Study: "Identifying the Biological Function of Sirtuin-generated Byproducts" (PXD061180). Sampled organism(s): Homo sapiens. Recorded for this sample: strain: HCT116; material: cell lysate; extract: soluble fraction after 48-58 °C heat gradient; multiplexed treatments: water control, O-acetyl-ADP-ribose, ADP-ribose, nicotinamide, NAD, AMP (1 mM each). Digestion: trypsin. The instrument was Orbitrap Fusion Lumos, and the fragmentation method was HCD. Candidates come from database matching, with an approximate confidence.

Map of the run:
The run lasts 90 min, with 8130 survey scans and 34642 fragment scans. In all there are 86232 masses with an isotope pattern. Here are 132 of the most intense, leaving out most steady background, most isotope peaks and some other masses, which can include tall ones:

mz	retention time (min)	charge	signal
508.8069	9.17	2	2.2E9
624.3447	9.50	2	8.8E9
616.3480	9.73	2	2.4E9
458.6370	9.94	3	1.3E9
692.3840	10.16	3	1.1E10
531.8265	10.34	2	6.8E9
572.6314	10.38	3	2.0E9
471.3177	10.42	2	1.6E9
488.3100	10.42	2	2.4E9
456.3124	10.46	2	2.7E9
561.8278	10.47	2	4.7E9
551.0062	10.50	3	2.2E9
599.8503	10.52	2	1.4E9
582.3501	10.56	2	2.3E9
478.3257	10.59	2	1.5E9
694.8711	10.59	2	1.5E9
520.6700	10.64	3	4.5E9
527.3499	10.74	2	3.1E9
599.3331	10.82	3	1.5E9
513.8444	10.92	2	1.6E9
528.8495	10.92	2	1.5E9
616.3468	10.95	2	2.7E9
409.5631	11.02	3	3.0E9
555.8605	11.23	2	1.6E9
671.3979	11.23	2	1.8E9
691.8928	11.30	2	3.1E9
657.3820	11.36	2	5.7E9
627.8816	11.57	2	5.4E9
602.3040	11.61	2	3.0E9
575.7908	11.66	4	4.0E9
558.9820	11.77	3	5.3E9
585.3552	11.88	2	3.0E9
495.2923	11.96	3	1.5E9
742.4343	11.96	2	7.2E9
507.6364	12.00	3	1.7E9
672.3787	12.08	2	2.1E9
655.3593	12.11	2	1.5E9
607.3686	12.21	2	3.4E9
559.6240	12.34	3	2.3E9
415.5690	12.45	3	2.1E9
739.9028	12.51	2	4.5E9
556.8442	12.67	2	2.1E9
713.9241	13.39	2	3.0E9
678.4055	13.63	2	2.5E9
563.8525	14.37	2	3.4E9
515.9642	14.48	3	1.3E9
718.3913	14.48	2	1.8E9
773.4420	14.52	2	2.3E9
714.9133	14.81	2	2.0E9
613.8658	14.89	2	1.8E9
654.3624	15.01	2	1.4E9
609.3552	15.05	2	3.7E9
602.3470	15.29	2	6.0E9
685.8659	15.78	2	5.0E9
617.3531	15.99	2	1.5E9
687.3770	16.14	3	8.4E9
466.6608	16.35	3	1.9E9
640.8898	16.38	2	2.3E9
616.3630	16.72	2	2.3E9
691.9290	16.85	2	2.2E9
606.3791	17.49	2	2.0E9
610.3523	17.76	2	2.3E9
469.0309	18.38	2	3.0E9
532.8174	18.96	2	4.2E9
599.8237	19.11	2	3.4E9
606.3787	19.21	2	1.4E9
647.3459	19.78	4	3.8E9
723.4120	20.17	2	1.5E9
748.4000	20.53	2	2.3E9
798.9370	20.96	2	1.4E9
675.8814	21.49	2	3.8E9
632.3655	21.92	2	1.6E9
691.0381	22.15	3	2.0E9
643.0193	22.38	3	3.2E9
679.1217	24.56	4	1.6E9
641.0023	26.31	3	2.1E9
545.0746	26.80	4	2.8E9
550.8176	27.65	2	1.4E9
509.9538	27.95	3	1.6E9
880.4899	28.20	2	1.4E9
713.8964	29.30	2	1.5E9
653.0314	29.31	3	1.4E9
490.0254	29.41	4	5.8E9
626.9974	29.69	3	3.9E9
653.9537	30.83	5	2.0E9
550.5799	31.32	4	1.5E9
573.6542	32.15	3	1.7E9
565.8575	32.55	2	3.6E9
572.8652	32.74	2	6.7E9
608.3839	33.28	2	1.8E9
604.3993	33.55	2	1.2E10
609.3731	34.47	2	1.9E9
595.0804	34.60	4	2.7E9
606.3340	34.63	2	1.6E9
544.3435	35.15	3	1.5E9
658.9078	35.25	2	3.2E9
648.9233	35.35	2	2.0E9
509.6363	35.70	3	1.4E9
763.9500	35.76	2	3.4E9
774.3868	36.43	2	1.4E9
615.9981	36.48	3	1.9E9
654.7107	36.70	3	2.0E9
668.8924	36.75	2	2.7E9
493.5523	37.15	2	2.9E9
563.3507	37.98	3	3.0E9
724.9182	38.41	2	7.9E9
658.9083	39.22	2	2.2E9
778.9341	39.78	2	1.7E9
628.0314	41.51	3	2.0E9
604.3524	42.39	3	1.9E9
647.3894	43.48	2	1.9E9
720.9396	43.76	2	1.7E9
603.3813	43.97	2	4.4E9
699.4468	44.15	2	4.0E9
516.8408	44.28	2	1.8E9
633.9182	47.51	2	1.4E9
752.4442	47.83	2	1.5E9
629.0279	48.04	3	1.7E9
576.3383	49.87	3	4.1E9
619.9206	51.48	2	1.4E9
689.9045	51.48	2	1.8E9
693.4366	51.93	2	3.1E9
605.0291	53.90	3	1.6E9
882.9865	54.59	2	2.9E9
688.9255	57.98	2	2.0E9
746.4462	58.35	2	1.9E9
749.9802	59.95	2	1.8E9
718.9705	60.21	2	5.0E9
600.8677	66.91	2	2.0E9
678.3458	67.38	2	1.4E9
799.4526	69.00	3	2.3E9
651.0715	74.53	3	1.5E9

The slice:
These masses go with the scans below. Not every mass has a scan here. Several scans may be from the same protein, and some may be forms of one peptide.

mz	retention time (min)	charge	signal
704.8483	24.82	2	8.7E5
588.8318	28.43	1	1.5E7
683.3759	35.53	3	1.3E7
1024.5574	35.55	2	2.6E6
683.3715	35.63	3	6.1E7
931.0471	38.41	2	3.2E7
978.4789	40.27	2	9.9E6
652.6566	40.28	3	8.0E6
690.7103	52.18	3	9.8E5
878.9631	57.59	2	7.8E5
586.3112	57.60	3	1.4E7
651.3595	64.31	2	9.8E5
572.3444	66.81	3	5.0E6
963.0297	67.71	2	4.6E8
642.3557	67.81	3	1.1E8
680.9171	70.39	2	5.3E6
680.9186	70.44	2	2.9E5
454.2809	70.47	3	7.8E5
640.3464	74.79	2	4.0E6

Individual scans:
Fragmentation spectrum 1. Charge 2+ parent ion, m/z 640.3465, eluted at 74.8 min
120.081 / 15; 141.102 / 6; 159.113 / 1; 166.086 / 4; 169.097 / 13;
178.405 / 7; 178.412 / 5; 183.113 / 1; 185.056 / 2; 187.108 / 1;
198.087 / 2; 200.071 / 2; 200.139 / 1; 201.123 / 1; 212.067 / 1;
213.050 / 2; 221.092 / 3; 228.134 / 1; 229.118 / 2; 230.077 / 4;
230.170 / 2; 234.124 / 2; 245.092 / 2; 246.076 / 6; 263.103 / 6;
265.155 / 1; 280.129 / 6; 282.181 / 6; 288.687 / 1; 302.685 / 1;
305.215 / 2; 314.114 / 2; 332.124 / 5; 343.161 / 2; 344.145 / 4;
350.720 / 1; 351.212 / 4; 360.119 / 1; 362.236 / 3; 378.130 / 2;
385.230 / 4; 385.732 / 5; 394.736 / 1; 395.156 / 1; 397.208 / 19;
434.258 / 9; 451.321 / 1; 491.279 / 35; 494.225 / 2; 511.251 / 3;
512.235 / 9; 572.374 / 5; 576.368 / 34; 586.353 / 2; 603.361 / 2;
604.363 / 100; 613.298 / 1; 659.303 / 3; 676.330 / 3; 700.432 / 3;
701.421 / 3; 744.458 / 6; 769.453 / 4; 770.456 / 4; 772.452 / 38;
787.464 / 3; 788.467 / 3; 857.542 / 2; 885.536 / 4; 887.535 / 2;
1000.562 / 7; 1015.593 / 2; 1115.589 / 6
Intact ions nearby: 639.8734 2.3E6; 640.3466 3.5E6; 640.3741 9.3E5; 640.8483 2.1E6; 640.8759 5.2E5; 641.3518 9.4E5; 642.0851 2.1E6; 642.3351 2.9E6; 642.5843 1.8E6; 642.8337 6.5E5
Explained peaks:
- y1 +F, 166.086
- y2 +N, 280.129
- y3 +D, 395.156
- y6 +PAL, 676.330
- b1 +[TMTpro]-E, 434.258
- b2 +G, 491.279
- b3 +I, 604.363
- b4 +P, 701.421
- b5 +A, 772.452
- b6 +L, 885.536
- b7 +D, 1000.562
- y2-NH3, 263.103
- y3-NH3, 378.130
- y6-NH3, 659.303
- b3-H2O, 586.353
- a3, 576.368
- a5, 744.458
- a6, 857.542
- internal-PA-CO, 141.102
- internal-PA, 169.097
- internal-LD-CO, 201.123
- internal-LD, 229.118
- internal-DN, 230.077
- internal-IPA, 282.181
- internal-LDN, 343.161
- internal-PALD, 397.208
- internal-PALDN, 511.251
- imm F, 120.081
- cleaved tag, 305.215
Putative peptide: [TMTpro]-EGIPALDNF (0.99)

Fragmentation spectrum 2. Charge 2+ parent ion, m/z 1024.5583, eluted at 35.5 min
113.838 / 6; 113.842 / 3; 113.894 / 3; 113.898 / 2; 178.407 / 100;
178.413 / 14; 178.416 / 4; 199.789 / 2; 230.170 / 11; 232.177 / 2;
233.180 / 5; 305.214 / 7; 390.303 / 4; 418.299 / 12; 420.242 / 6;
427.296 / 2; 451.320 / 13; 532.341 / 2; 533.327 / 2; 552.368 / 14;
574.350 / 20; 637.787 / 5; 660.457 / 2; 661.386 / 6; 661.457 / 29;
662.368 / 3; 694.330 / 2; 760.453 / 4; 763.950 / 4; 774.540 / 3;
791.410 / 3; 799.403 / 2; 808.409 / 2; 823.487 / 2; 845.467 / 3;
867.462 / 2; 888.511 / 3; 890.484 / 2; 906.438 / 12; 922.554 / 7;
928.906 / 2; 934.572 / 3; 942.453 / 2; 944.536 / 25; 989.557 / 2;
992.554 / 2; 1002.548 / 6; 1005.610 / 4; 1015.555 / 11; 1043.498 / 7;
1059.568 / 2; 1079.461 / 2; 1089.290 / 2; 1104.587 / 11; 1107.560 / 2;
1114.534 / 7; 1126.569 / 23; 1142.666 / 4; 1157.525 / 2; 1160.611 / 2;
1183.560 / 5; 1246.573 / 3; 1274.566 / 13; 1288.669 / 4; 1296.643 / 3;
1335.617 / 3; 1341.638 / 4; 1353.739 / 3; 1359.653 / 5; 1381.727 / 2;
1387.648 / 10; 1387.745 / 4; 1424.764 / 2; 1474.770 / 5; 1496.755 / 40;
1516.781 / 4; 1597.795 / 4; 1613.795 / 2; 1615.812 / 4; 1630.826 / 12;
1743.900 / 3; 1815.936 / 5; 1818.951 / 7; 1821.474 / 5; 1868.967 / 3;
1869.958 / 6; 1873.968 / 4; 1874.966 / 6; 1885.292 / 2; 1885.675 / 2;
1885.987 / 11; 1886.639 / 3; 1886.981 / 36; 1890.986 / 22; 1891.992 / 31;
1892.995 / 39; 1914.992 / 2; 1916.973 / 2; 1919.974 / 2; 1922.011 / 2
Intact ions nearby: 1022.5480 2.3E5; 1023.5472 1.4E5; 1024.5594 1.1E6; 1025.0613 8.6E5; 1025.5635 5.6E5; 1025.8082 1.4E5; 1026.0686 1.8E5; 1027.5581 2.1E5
Explained peaks:
- y1 +K[TMTpro], 451.320
- y3 +PI, 661.457
- y4 +I, 774.540
- y5 +C[Carbamidomethyl], 934.572
- y6 +A, 1005.610
- y7 +H, 1142.666
- b1 +[TMTpro]-D, 420.242
- b2 +L, 533.327
- b3 +E, 662.368
- b4 +E, 791.410
- b5 +D, 906.438
- b6 +H, 1043.498
- b7 +A, 1114.534
- b8 +C[Carbamidomethyl], 1274.566
- b8(2+), 637.787
- b9 +I, 1387.648
- b9(2+), 694.330
- b11 +PI, 1597.795
- b11(2+), 799.403
- a8, 1246.573
- a9, 1359.653
- precursor-H2O(2+), 1015.555
- cleaved tag, 305.214
Putative peptide: [TMTpro]-DLEEDHAC[Carbamidomethyl]IPIK[TMTpro] (0.90)

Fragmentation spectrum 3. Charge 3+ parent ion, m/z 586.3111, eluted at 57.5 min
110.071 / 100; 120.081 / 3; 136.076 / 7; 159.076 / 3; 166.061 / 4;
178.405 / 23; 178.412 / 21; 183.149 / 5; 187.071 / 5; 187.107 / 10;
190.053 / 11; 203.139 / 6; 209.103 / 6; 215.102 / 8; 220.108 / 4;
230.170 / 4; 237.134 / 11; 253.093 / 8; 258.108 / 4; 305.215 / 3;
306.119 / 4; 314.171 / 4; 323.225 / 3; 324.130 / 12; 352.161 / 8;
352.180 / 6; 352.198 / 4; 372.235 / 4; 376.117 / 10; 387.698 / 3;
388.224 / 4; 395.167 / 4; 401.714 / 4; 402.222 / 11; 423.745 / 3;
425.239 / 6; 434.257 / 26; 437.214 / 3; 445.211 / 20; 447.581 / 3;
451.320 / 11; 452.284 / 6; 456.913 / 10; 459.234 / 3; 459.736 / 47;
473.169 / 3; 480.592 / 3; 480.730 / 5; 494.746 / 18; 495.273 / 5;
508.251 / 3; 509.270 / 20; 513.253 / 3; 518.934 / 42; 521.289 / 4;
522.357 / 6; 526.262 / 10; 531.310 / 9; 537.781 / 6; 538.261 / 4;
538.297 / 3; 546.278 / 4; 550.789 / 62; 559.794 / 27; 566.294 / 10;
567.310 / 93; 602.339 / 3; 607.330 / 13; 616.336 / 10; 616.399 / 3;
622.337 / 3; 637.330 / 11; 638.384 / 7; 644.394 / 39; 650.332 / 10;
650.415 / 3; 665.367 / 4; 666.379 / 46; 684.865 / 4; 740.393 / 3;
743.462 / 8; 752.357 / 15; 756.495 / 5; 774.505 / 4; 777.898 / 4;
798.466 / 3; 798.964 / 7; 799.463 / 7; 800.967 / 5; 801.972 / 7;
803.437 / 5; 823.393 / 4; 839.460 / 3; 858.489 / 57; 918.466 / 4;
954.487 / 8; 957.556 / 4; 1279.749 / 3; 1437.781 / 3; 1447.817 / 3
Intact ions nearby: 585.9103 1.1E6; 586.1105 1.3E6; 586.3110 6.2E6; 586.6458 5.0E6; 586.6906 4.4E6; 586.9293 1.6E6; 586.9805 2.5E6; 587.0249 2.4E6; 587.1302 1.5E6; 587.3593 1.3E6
Explained peaks:
- y2 +AI, 203.139
- y5 +HAD, 526.262
- y7 +TL, 740.393
- y8 +V, 839.460
- y9 +D, 954.487
- y10(2+) +H, 546.278
- b1 +[TMTpro]-F, 452.284
- b2 +D, 567.310
- b3 +V, 666.379
- b4 +H, 803.437
- b4(2+), 402.222
- b5 +D, 918.466
- b5(2+), 459.736
- b6(2+) +V, 509.270
- b7(2+) +T, 559.794
- b8(2+) +L, 616.336
- b9(2+) +H, 684.865
- b11(2+) +AD, 777.898
- y5-H2O, 508.251
- b7-H2O(2+), 550.789
- b8-H2O(2+), 607.330
- a3, 638.384
- internal-AD-CO, 159.076
- internal-AD, 187.071
- internal-DV-CO, 187.107
- internal-HA, 209.103
- internal-DV, 215.102
- internal-VH, 237.134
- internal-HD, 253.093
- internal-ADA, 258.108
- internal-HAD, 324.130
- internal-DVH, 352.161
- internal-TLH, 352.198
- internal-HADA, 395.167
- internal-LHAD, 437.214
- imm H, 110.071
- imm F, 120.081
- cleaved tag, 305.215
Putative peptide: [TMTpro]-FDVHDVTLHADAI (0.99)

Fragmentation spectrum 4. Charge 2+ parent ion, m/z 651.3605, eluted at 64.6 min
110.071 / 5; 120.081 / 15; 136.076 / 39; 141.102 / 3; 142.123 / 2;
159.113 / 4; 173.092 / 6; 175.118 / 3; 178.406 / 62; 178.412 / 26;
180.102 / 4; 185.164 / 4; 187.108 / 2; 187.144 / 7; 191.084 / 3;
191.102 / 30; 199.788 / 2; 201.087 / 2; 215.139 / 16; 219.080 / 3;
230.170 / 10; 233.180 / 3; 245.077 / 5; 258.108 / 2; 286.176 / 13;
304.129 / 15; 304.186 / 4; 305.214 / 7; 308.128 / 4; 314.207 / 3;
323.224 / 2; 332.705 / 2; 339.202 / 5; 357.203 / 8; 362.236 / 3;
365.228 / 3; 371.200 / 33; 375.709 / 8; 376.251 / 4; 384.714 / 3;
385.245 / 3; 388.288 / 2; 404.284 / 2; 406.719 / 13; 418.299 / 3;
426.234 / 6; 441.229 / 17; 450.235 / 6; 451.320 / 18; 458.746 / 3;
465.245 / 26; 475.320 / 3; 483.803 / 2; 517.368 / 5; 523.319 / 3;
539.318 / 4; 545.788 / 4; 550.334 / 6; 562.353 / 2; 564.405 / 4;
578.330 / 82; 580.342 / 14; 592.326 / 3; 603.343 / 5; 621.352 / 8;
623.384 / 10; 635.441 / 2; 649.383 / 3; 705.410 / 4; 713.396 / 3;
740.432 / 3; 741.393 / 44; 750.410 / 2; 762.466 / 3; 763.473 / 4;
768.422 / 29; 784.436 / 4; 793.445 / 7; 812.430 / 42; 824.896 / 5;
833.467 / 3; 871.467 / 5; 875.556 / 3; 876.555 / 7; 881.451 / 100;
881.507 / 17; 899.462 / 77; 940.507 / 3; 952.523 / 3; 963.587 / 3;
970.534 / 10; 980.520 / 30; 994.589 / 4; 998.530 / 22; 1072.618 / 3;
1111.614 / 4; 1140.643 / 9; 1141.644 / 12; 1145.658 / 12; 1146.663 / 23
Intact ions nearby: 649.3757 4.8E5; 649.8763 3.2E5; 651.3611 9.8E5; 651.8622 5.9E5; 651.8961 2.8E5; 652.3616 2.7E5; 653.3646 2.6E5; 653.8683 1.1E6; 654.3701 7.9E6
Explained peaks:
- y2 +TA, 191.102
- y3 +L, 304.186
- b1 +[TMTpro]-C[Carbamidomethyl], 465.245
- b2 +L, 578.330
- b3 +Y, 741.393
- b4 +A, 812.430
- b5 +S, 899.462
- b6 +V, 998.530
- b7 +L, 1111.614
- y2-H2O, 173.092
- y3-H2O, 286.176
- y4-H2O, 385.245
- b5-H2O, 881.451
- b6-H2O, 980.520
- a2, 550.334
- a3, 713.396
- a4, 784.436
- a5, 871.467
- a6, 970.534
- internal-SV-CO, 159.113
- internal-SV, 187.108
- internal-LT-CO, 187.144
- internal-LT, 215.139
- internal-VLT, 314.207
- imm Y, 136.076
- cleaved tag, 305.214
Putative peptide: [TMTpro]-C[Carbamidomethyl]LYASVLTA (0.99)

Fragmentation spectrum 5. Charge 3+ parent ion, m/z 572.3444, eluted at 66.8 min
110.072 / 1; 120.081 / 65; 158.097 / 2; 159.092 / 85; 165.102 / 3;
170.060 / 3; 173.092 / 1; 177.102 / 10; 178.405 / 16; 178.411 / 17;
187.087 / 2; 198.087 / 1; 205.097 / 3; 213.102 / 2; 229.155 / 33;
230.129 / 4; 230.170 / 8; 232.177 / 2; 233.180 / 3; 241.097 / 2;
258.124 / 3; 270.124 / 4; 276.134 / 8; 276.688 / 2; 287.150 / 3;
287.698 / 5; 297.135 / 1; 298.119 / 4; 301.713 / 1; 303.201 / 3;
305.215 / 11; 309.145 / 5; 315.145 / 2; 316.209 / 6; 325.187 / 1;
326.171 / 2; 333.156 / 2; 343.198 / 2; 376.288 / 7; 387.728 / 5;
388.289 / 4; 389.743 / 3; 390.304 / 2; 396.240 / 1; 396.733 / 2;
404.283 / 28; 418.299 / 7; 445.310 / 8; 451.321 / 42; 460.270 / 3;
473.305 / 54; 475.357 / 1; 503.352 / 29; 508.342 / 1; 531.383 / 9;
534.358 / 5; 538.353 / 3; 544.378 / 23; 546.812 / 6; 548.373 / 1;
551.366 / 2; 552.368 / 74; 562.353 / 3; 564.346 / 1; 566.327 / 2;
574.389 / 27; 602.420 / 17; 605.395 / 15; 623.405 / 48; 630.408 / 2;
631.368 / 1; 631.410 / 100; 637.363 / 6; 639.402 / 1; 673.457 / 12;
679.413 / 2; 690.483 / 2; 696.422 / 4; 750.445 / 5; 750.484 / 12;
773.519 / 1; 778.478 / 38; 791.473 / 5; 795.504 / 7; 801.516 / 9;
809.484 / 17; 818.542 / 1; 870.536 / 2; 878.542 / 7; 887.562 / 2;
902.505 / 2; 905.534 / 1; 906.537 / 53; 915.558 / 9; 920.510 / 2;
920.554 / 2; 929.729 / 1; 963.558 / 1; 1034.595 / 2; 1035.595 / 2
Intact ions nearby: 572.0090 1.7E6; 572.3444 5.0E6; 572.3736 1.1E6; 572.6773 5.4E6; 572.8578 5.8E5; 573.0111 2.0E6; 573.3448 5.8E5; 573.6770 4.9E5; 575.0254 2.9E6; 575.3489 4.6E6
Explained peaks:
- y1 +K[TMTpro], 451.321
- y2 +T, 552.368
- y2(2+), 276.688
- y3 +A, 623.405
- y4 +W, 809.484
- b1 +[TMTpro]-V, 404.283
- b2 +V, 503.352
- b3 +A, 574.389
- b4 +G, 631.410
- b5 +F, 778.478
- b6 +Q, 906.537
- y2-H2O, 534.358
- y3-H2O, 605.395
- y3-H2O(2+), 303.201
- y4-H2O, 791.473
- y4-H2O(2+), 396.240
- y4-NH3(2+), 396.733
- y5-NH3, 920.510
- y5-H2O(2+), 460.270
- a1, 376.288
- a2, 475.357
- a5, 750.484
- a6, 878.542
- internal-AT, 173.092
- internal-GF-CO, 177.102
- internal-GF, 205.097
- internal-WA-CO, 230.129
- internal-WA, 258.124
- internal-FQ, 276.134
- internal-QW-CO, 287.150
- internal-QW, 315.145
- internal-GFQ, 333.156
- imm F, 120.081
- imm W, 159.092
- cleaved tag, 305.215
Putative peptide: [TMTpro]-VVAGFQWATK[TMTpro] (0.99)

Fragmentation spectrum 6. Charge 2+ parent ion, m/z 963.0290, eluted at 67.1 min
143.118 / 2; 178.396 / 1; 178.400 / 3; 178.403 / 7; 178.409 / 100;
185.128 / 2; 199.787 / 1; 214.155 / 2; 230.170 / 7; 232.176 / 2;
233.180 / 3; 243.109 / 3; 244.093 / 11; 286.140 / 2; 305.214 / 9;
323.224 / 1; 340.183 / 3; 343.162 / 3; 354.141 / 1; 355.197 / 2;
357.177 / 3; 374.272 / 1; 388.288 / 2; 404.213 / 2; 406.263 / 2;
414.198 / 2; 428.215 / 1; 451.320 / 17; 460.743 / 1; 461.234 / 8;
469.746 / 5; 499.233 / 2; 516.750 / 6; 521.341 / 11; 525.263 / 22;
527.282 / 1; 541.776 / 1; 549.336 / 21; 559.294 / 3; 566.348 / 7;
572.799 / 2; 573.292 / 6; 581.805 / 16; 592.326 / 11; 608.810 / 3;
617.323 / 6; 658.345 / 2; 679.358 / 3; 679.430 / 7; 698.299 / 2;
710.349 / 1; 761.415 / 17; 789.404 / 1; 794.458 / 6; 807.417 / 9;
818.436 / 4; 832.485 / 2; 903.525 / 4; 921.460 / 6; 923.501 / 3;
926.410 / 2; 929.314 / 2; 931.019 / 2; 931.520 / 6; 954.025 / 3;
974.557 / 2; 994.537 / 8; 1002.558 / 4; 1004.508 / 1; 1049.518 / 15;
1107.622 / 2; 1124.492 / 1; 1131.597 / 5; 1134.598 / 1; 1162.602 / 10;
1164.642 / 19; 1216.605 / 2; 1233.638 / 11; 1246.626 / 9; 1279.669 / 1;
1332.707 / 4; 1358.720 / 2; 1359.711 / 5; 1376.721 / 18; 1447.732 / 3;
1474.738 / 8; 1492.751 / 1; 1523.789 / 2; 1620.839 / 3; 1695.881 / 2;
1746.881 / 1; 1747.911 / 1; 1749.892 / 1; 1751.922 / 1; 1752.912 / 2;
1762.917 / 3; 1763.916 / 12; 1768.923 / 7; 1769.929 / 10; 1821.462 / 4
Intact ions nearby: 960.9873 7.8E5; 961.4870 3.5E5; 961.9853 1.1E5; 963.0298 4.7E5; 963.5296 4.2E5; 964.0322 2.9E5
Explained peaks:
- y1 +K[TMTpro], 451.320
- y2 +D, 566.348
- y3 +I, 679.430
- y4 +D, 794.458
- y5 +E, 923.501
- y6 +A, 994.537
- y7 +L, 1107.622
- y8 +G, 1164.642
- y9 +D, 1279.669
- y10 +P, 1376.721
- y11 +F, 1523.789
- b2 +[TMTpro]-PF, 549.336
- b4 +PD, 761.415
- b5 +G, 818.436
- b6 +L, 931.520
- b7 +A, 1002.558
- b8 +E, 1131.597
- b9 +D, 1246.626
- b10 +I, 1359.711
- b11 +D, 1474.738
- y10-H2O, 1358.720
- a1, 374.272
- a2, 521.341
- a6, 903.525
- a7, 974.557
- precursor-H2O(2+), 954.025
- internal-DGL, 286.140
- internal-DGLA, 357.177
- cleaved tag, 305.214
Putative peptide: [TMTpro]-PFPDGLAEDIDK[TMTpro] (0.99)

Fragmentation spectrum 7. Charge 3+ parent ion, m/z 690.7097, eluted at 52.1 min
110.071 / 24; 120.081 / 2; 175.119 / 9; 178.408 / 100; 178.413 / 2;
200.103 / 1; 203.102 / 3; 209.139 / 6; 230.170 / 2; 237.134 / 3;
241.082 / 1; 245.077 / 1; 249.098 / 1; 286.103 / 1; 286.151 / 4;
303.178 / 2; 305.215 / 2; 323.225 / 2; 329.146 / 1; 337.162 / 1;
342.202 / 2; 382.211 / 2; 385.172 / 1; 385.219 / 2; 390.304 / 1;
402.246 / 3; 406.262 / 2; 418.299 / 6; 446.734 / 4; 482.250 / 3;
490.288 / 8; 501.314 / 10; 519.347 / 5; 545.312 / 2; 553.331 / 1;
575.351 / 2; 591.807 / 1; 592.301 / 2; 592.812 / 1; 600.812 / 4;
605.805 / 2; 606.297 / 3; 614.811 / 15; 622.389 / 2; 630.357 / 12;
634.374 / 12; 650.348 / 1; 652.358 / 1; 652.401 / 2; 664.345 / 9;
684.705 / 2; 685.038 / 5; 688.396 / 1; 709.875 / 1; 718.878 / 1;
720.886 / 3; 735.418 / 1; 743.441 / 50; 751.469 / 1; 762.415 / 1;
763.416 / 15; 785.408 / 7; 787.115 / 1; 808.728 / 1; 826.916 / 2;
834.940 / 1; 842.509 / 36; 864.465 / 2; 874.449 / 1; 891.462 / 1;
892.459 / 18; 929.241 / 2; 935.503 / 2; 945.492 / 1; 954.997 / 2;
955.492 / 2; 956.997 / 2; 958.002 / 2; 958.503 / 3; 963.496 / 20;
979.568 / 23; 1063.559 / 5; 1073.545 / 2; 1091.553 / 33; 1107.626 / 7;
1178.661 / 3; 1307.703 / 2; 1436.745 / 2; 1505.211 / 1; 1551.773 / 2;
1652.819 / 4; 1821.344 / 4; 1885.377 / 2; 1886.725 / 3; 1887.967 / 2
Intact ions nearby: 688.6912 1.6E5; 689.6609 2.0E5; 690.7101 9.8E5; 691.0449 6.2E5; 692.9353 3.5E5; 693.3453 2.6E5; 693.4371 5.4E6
Explained peaks:
- y1 +R, 175.119
- y2 +Q, 303.178
- y3 +V, 402.246
- y4 +V, 501.314
- y5 +E, 630.357
- y6 +L, 743.441
- y7 +V, 842.509
- y8 +H, 979.568
- y8(2+), 490.288
- y9 +Q, 1107.626
- y10 +A, 1178.661
- y11 +E, 1307.703
- y12 +E, 1436.745
- y12(2+), 718.878
- y13 +D, 1551.773
- y14 +T, 1652.819
- y14(2+), 826.916
- b1 +[TMTpro]-L, 418.299
- b2 +T, 519.347
- b3 +D, 634.374
- b4 +E, 763.416
- b5 +E, 892.459
- b6 +A, 963.496
- b7 +Q, 1091.553
- b8(2+) +H, 614.811
- b9(2+) +V, 664.345
- b10(2+) +L, 720.886
- b11(2+) +E, 785.408
- b12(2+) +V, 834.940
- y2-NH3, 286.151
- y3-NH3, 385.219
- y9-H2O(2+), 545.312
- y12-H2O(2+), 709.875
- b5-H2O, 874.449
- b6-H2O, 945.492
- b7-H2O, 1073.545
- b8-H2O(2+), 605.805
- b8-NH3(2+), 606.297
- a1, 390.304
- a4, 735.418
- a5, 864.465
- a6, 935.503
- a7, 1063.559
- precursor-H2O(3+), 684.705
- precursor-NH3(3+), 685.038
- internal-AQ, 200.103
- internal-HV-CO, 209.139
- internal-HV, 237.134
- internal-DE, 245.077
- internal-EAQ, 329.146
- internal-AQH, 337.162
- internal-VLE, 342.202
- imm H, 110.071
- cleaved tag, 305.215
Putative peptide: [TMTpro]-LTDEEAQHVLEVVQR (0.99)

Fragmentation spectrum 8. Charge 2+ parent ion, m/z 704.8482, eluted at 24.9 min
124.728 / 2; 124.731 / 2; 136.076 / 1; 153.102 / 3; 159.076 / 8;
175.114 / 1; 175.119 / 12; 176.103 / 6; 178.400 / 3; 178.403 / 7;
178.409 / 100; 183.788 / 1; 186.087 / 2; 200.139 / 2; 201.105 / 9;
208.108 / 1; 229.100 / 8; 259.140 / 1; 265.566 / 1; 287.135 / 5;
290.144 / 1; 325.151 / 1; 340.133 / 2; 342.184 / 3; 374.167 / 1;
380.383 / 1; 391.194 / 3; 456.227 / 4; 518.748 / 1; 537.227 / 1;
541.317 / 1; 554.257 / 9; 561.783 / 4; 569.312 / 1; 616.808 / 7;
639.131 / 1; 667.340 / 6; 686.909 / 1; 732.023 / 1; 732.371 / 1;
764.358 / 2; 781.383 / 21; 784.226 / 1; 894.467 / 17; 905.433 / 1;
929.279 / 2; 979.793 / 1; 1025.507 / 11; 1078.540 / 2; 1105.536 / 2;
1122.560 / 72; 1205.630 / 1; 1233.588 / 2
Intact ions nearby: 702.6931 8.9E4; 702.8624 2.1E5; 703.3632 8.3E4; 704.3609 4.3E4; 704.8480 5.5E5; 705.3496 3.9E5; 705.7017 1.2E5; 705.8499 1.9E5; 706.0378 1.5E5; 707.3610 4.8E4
Explained peaks: nothing assigned
Putative peptide: unassigned

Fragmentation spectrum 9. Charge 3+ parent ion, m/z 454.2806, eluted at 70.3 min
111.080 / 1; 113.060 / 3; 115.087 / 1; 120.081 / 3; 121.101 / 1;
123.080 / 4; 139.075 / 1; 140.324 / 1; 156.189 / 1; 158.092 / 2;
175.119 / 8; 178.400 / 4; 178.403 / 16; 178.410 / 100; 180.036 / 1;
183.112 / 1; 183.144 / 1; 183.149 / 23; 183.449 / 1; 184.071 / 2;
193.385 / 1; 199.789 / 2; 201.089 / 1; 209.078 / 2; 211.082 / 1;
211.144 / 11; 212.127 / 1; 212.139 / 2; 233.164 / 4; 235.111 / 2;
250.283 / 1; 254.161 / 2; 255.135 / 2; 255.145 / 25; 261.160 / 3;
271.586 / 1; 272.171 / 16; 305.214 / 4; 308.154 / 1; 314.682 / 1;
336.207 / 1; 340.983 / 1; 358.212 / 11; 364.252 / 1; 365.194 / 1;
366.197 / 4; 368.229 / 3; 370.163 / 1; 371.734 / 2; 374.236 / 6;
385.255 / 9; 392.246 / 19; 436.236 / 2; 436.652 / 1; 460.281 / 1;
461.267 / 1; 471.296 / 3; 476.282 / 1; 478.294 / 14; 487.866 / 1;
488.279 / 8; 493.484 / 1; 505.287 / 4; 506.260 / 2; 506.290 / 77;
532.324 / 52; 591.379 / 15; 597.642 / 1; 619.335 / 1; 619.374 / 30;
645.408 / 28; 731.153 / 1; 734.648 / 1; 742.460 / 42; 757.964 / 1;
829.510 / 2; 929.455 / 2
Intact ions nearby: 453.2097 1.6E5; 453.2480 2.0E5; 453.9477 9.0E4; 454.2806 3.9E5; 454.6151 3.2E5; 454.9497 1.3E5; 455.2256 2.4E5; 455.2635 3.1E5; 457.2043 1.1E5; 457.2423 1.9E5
Explained peaks:
- y1 +R, 175.119
- y2 +P, 272.171
- y3 +L, 385.255
- y4 +F, 532.324
- y5 +I, 645.408
- y6 +P, 742.460
- y6(2+), 371.734
- b1 +[TMTpro]-S, 392.246
- b2 +N, 506.290
- b3 +L, 619.374
- b5 +PI, 829.510
- y1-NH3, 158.092
- y2-H2O, 254.161
- y2-NH3, 255.145
- y3-NH3, 368.229
- b2-H2O, 488.279
- a1, 364.252
- a2, 478.294
- a3, 591.379
- internal-LP-CO, 183.149
- internal-LP, 211.144
- internal-IF-CO, 233.164
- internal-IF, 261.160
- internal-PIF, 358.212
- internal-LPIF, 471.296
- imm F, 120.081
- cleaved tag, 305.214
Putative peptide: [TMTpro]-SNLPIFLPR (0.99)

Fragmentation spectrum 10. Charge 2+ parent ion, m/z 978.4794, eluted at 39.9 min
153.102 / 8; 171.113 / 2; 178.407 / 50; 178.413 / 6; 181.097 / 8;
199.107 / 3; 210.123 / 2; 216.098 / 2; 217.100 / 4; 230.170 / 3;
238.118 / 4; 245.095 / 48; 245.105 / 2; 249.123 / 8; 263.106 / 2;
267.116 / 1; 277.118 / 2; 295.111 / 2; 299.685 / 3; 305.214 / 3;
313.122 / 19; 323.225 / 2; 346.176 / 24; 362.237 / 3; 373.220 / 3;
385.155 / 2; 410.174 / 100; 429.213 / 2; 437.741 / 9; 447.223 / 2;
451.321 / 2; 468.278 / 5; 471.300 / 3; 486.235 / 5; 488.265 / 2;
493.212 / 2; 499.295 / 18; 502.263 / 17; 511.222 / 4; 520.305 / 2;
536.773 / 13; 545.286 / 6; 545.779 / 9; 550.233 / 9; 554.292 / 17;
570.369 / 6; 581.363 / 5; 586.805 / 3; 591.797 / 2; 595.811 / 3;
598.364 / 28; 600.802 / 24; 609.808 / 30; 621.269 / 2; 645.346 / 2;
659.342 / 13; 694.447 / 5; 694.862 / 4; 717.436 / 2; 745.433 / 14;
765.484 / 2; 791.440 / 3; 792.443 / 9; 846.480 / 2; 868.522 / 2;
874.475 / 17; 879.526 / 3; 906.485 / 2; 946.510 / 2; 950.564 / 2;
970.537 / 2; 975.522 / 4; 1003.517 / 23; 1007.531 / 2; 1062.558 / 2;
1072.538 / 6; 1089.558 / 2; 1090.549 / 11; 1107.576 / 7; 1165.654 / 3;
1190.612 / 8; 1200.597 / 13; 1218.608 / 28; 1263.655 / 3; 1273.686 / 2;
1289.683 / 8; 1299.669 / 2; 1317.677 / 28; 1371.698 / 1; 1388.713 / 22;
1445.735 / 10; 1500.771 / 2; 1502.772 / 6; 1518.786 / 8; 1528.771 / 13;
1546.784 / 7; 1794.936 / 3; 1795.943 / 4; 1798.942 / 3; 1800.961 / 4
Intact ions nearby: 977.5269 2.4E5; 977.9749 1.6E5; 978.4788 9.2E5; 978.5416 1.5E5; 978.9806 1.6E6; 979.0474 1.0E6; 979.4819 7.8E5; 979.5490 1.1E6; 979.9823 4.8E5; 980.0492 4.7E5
Explained peaks:
- y2 +M[Oxidation]F, 313.122
- y3 +P, 410.174
- y4 +T, 511.222
- b1 +[TMTpro]-G, 362.237
- b2 +H, 499.295
- b3 +V, 598.364
- b4 +F, 745.433
- b5 +E, 874.475
- b6 +E, 1003.517
- b7 +S, 1090.549
- b7(2+), 545.779
- b8 +Q, 1218.608
- b8(2+), 609.808
- b9 +V, 1317.677
- b9(2+), 659.342
- b10 +A, 1388.713
- b10(2+), 694.862
- b11 +G, 1445.735
- b12 +T, 1546.784
- y2-CH4SO, 249.123
- y2-H2O, 295.111
- y3-CH4SO, 346.176
- y4-CH4SO, 447.223
- y4-H2O, 493.212
- y5-H2O, 550.233
- y6-H2O, 621.269
- b7-H2O, 1072.538
- b7-H2O(2+), 536.773
- b8-H2O, 1200.597
- b8-H2O(2+), 600.802
- b9-H2O, 1299.669
- b10-NH3, 1371.698
- b12-H2O, 1528.771
- a2, 471.300
- a3, 570.369
- a4, 717.436
- a5, 846.480
- a6, 975.522
- a7, 1062.558
- a8, 1190.612
- a9, 1289.683
- a12, 1518.786
- internal-VA, 171.113
- internal-TP-H2O, 181.097
- internal-TP, 199.107
- internal-SQ, 216.098
- internal-PM[Oxidation]-CO, 217.100
- internal-PM[Oxidation], 245.095
- internal-FE, 277.118
- cleaved tag, 305.214
Putative peptide: [TMTpro]-GHVFEESQVAGTPM[Oxidation]F (0.99)

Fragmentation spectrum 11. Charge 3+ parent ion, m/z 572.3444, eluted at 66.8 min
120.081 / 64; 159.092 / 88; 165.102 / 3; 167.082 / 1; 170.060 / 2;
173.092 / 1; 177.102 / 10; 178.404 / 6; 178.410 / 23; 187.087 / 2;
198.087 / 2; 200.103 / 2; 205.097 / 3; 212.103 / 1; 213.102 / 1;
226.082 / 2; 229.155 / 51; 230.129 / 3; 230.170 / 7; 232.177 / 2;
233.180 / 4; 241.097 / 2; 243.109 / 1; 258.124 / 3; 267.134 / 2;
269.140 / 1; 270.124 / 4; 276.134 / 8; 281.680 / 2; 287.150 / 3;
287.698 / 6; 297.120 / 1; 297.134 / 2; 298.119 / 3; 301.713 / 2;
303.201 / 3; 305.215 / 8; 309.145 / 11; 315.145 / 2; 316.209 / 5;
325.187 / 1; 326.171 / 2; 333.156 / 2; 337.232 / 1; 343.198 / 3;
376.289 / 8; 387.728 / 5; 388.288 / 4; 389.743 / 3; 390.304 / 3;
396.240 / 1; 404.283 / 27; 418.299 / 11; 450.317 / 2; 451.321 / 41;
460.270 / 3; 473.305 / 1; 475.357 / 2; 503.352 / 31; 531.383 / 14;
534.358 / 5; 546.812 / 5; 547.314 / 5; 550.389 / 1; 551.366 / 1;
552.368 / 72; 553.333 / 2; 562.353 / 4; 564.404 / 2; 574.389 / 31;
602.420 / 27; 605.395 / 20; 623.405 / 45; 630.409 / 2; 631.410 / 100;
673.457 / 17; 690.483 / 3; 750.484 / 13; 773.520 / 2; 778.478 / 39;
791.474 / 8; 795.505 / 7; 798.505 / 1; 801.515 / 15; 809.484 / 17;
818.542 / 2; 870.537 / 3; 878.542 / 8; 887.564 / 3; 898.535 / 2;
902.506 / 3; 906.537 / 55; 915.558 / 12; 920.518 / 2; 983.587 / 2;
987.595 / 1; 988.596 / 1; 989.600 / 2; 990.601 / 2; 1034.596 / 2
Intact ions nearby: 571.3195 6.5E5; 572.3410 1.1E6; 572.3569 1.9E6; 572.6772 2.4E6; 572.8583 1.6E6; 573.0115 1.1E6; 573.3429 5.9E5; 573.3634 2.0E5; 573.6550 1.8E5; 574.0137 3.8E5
Same precursor as scan 5 and at about the same time. Recurring here: scan 5's b3, b4, b5, b6, y1, y2, y3 and y4.
Explained peaks:
- y1 +K[TMTpro], 451.321
- y2 +T, 552.368
- y3 +A, 623.405
- y4 +W, 809.484
- b1 +[TMTpro]-V, 404.283
- b2 +V, 503.352
- b3 +A, 574.389
- b4 +G, 631.410
- b5 +F, 778.478
- b6 +Q, 906.537
- y2-H2O, 534.358
- y3-H2O, 605.395
- y3-H2O(2+), 303.201
- y4-H2O, 791.474
- y4-H2O(2+), 396.240
- y5-NH3, 920.518
- y5-H2O(2+), 460.270
- a1, 376.289
- a2, 475.357
- a5, 750.484
- a6, 878.542
- internal-AT, 173.092
- internal-GF-CO, 177.102
- internal-GF, 205.097
- internal-WA-CO, 230.129
- internal-WA, 258.124
- internal-FQ, 276.134
- internal-QW-CO, 287.150
- internal-QW, 315.145
- internal-GFQ, 333.156
- imm F, 120.081
- imm W, 159.092
- cleaved tag, 305.215
Putative peptide: [TMTpro]-VVAGFQWATK[TMTpro] (0.99)

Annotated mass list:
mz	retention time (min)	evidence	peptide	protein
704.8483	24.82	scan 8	unassigned	-
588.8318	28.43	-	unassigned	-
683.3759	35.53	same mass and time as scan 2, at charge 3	[TMTpro]-DLEEDHAC[Carbamidomethyl]IPIK[TMTpro]	EEF2
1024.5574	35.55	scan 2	[TMTpro]-DLEEDHAC[Carbamidomethyl]IPIK[TMTpro]	EEF2
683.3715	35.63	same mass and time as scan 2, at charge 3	[TMTpro]-DLEEDHAC[Carbamidomethyl]IPIK[TMTpro]	EEF2
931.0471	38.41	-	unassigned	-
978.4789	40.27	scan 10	[TMTpro]-GHVFEESQVAGTPM[Oxidation]F	EEF2
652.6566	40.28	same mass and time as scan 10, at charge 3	[TMTpro]-GHVFEESQVAGTPM[Oxidation]F	EEF2
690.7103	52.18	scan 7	[TMTpro]-LTDEEAQHVLEVVQR	MLPH
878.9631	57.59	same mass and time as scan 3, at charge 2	[TMTpro]-FDVHDVTLHADAI	EEF2
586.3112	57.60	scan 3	[TMTpro]-FDVHDVTLHADAI	EEF2
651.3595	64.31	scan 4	[TMTpro]-C[Carbamidomethyl]LYASVLTA	EEF2
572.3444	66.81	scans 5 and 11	[TMTpro]-VVAGFQWATK[TMTpro]	EEF2
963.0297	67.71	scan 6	[TMTpro]-PFPDGLAEDIDK[TMTpro]	EEF2
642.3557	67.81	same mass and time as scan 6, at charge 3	[TMTpro]-PFPDGLAEDIDK[TMTpro]	EEF2
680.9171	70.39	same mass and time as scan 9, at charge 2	[TMTpro]-SNLPIFLPR	MLPH
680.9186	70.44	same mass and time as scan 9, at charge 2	[TMTpro]-SNLPIFLPR	MLPH
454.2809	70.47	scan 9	[TMTpro]-SNLPIFLPR	MLPH
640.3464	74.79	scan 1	[TMTpro]-EGIPALDNF	EEF2

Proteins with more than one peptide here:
- Scans 1, 2, 3, 4, 5, 6, 10 and 11: 7 peptides of Elongation factor 2 (EEF2, P13639). These scans cover residues 560-571, 608-619, 679-688, 702-714, 728-736, 768-782 and 846-854 of its 858 residues.
- Scans 7 and 9: 2 peptides of Melanophilin (MLPH, Q9BV36). These scans cover residues 10-24 and 510-518 of its 600 residues.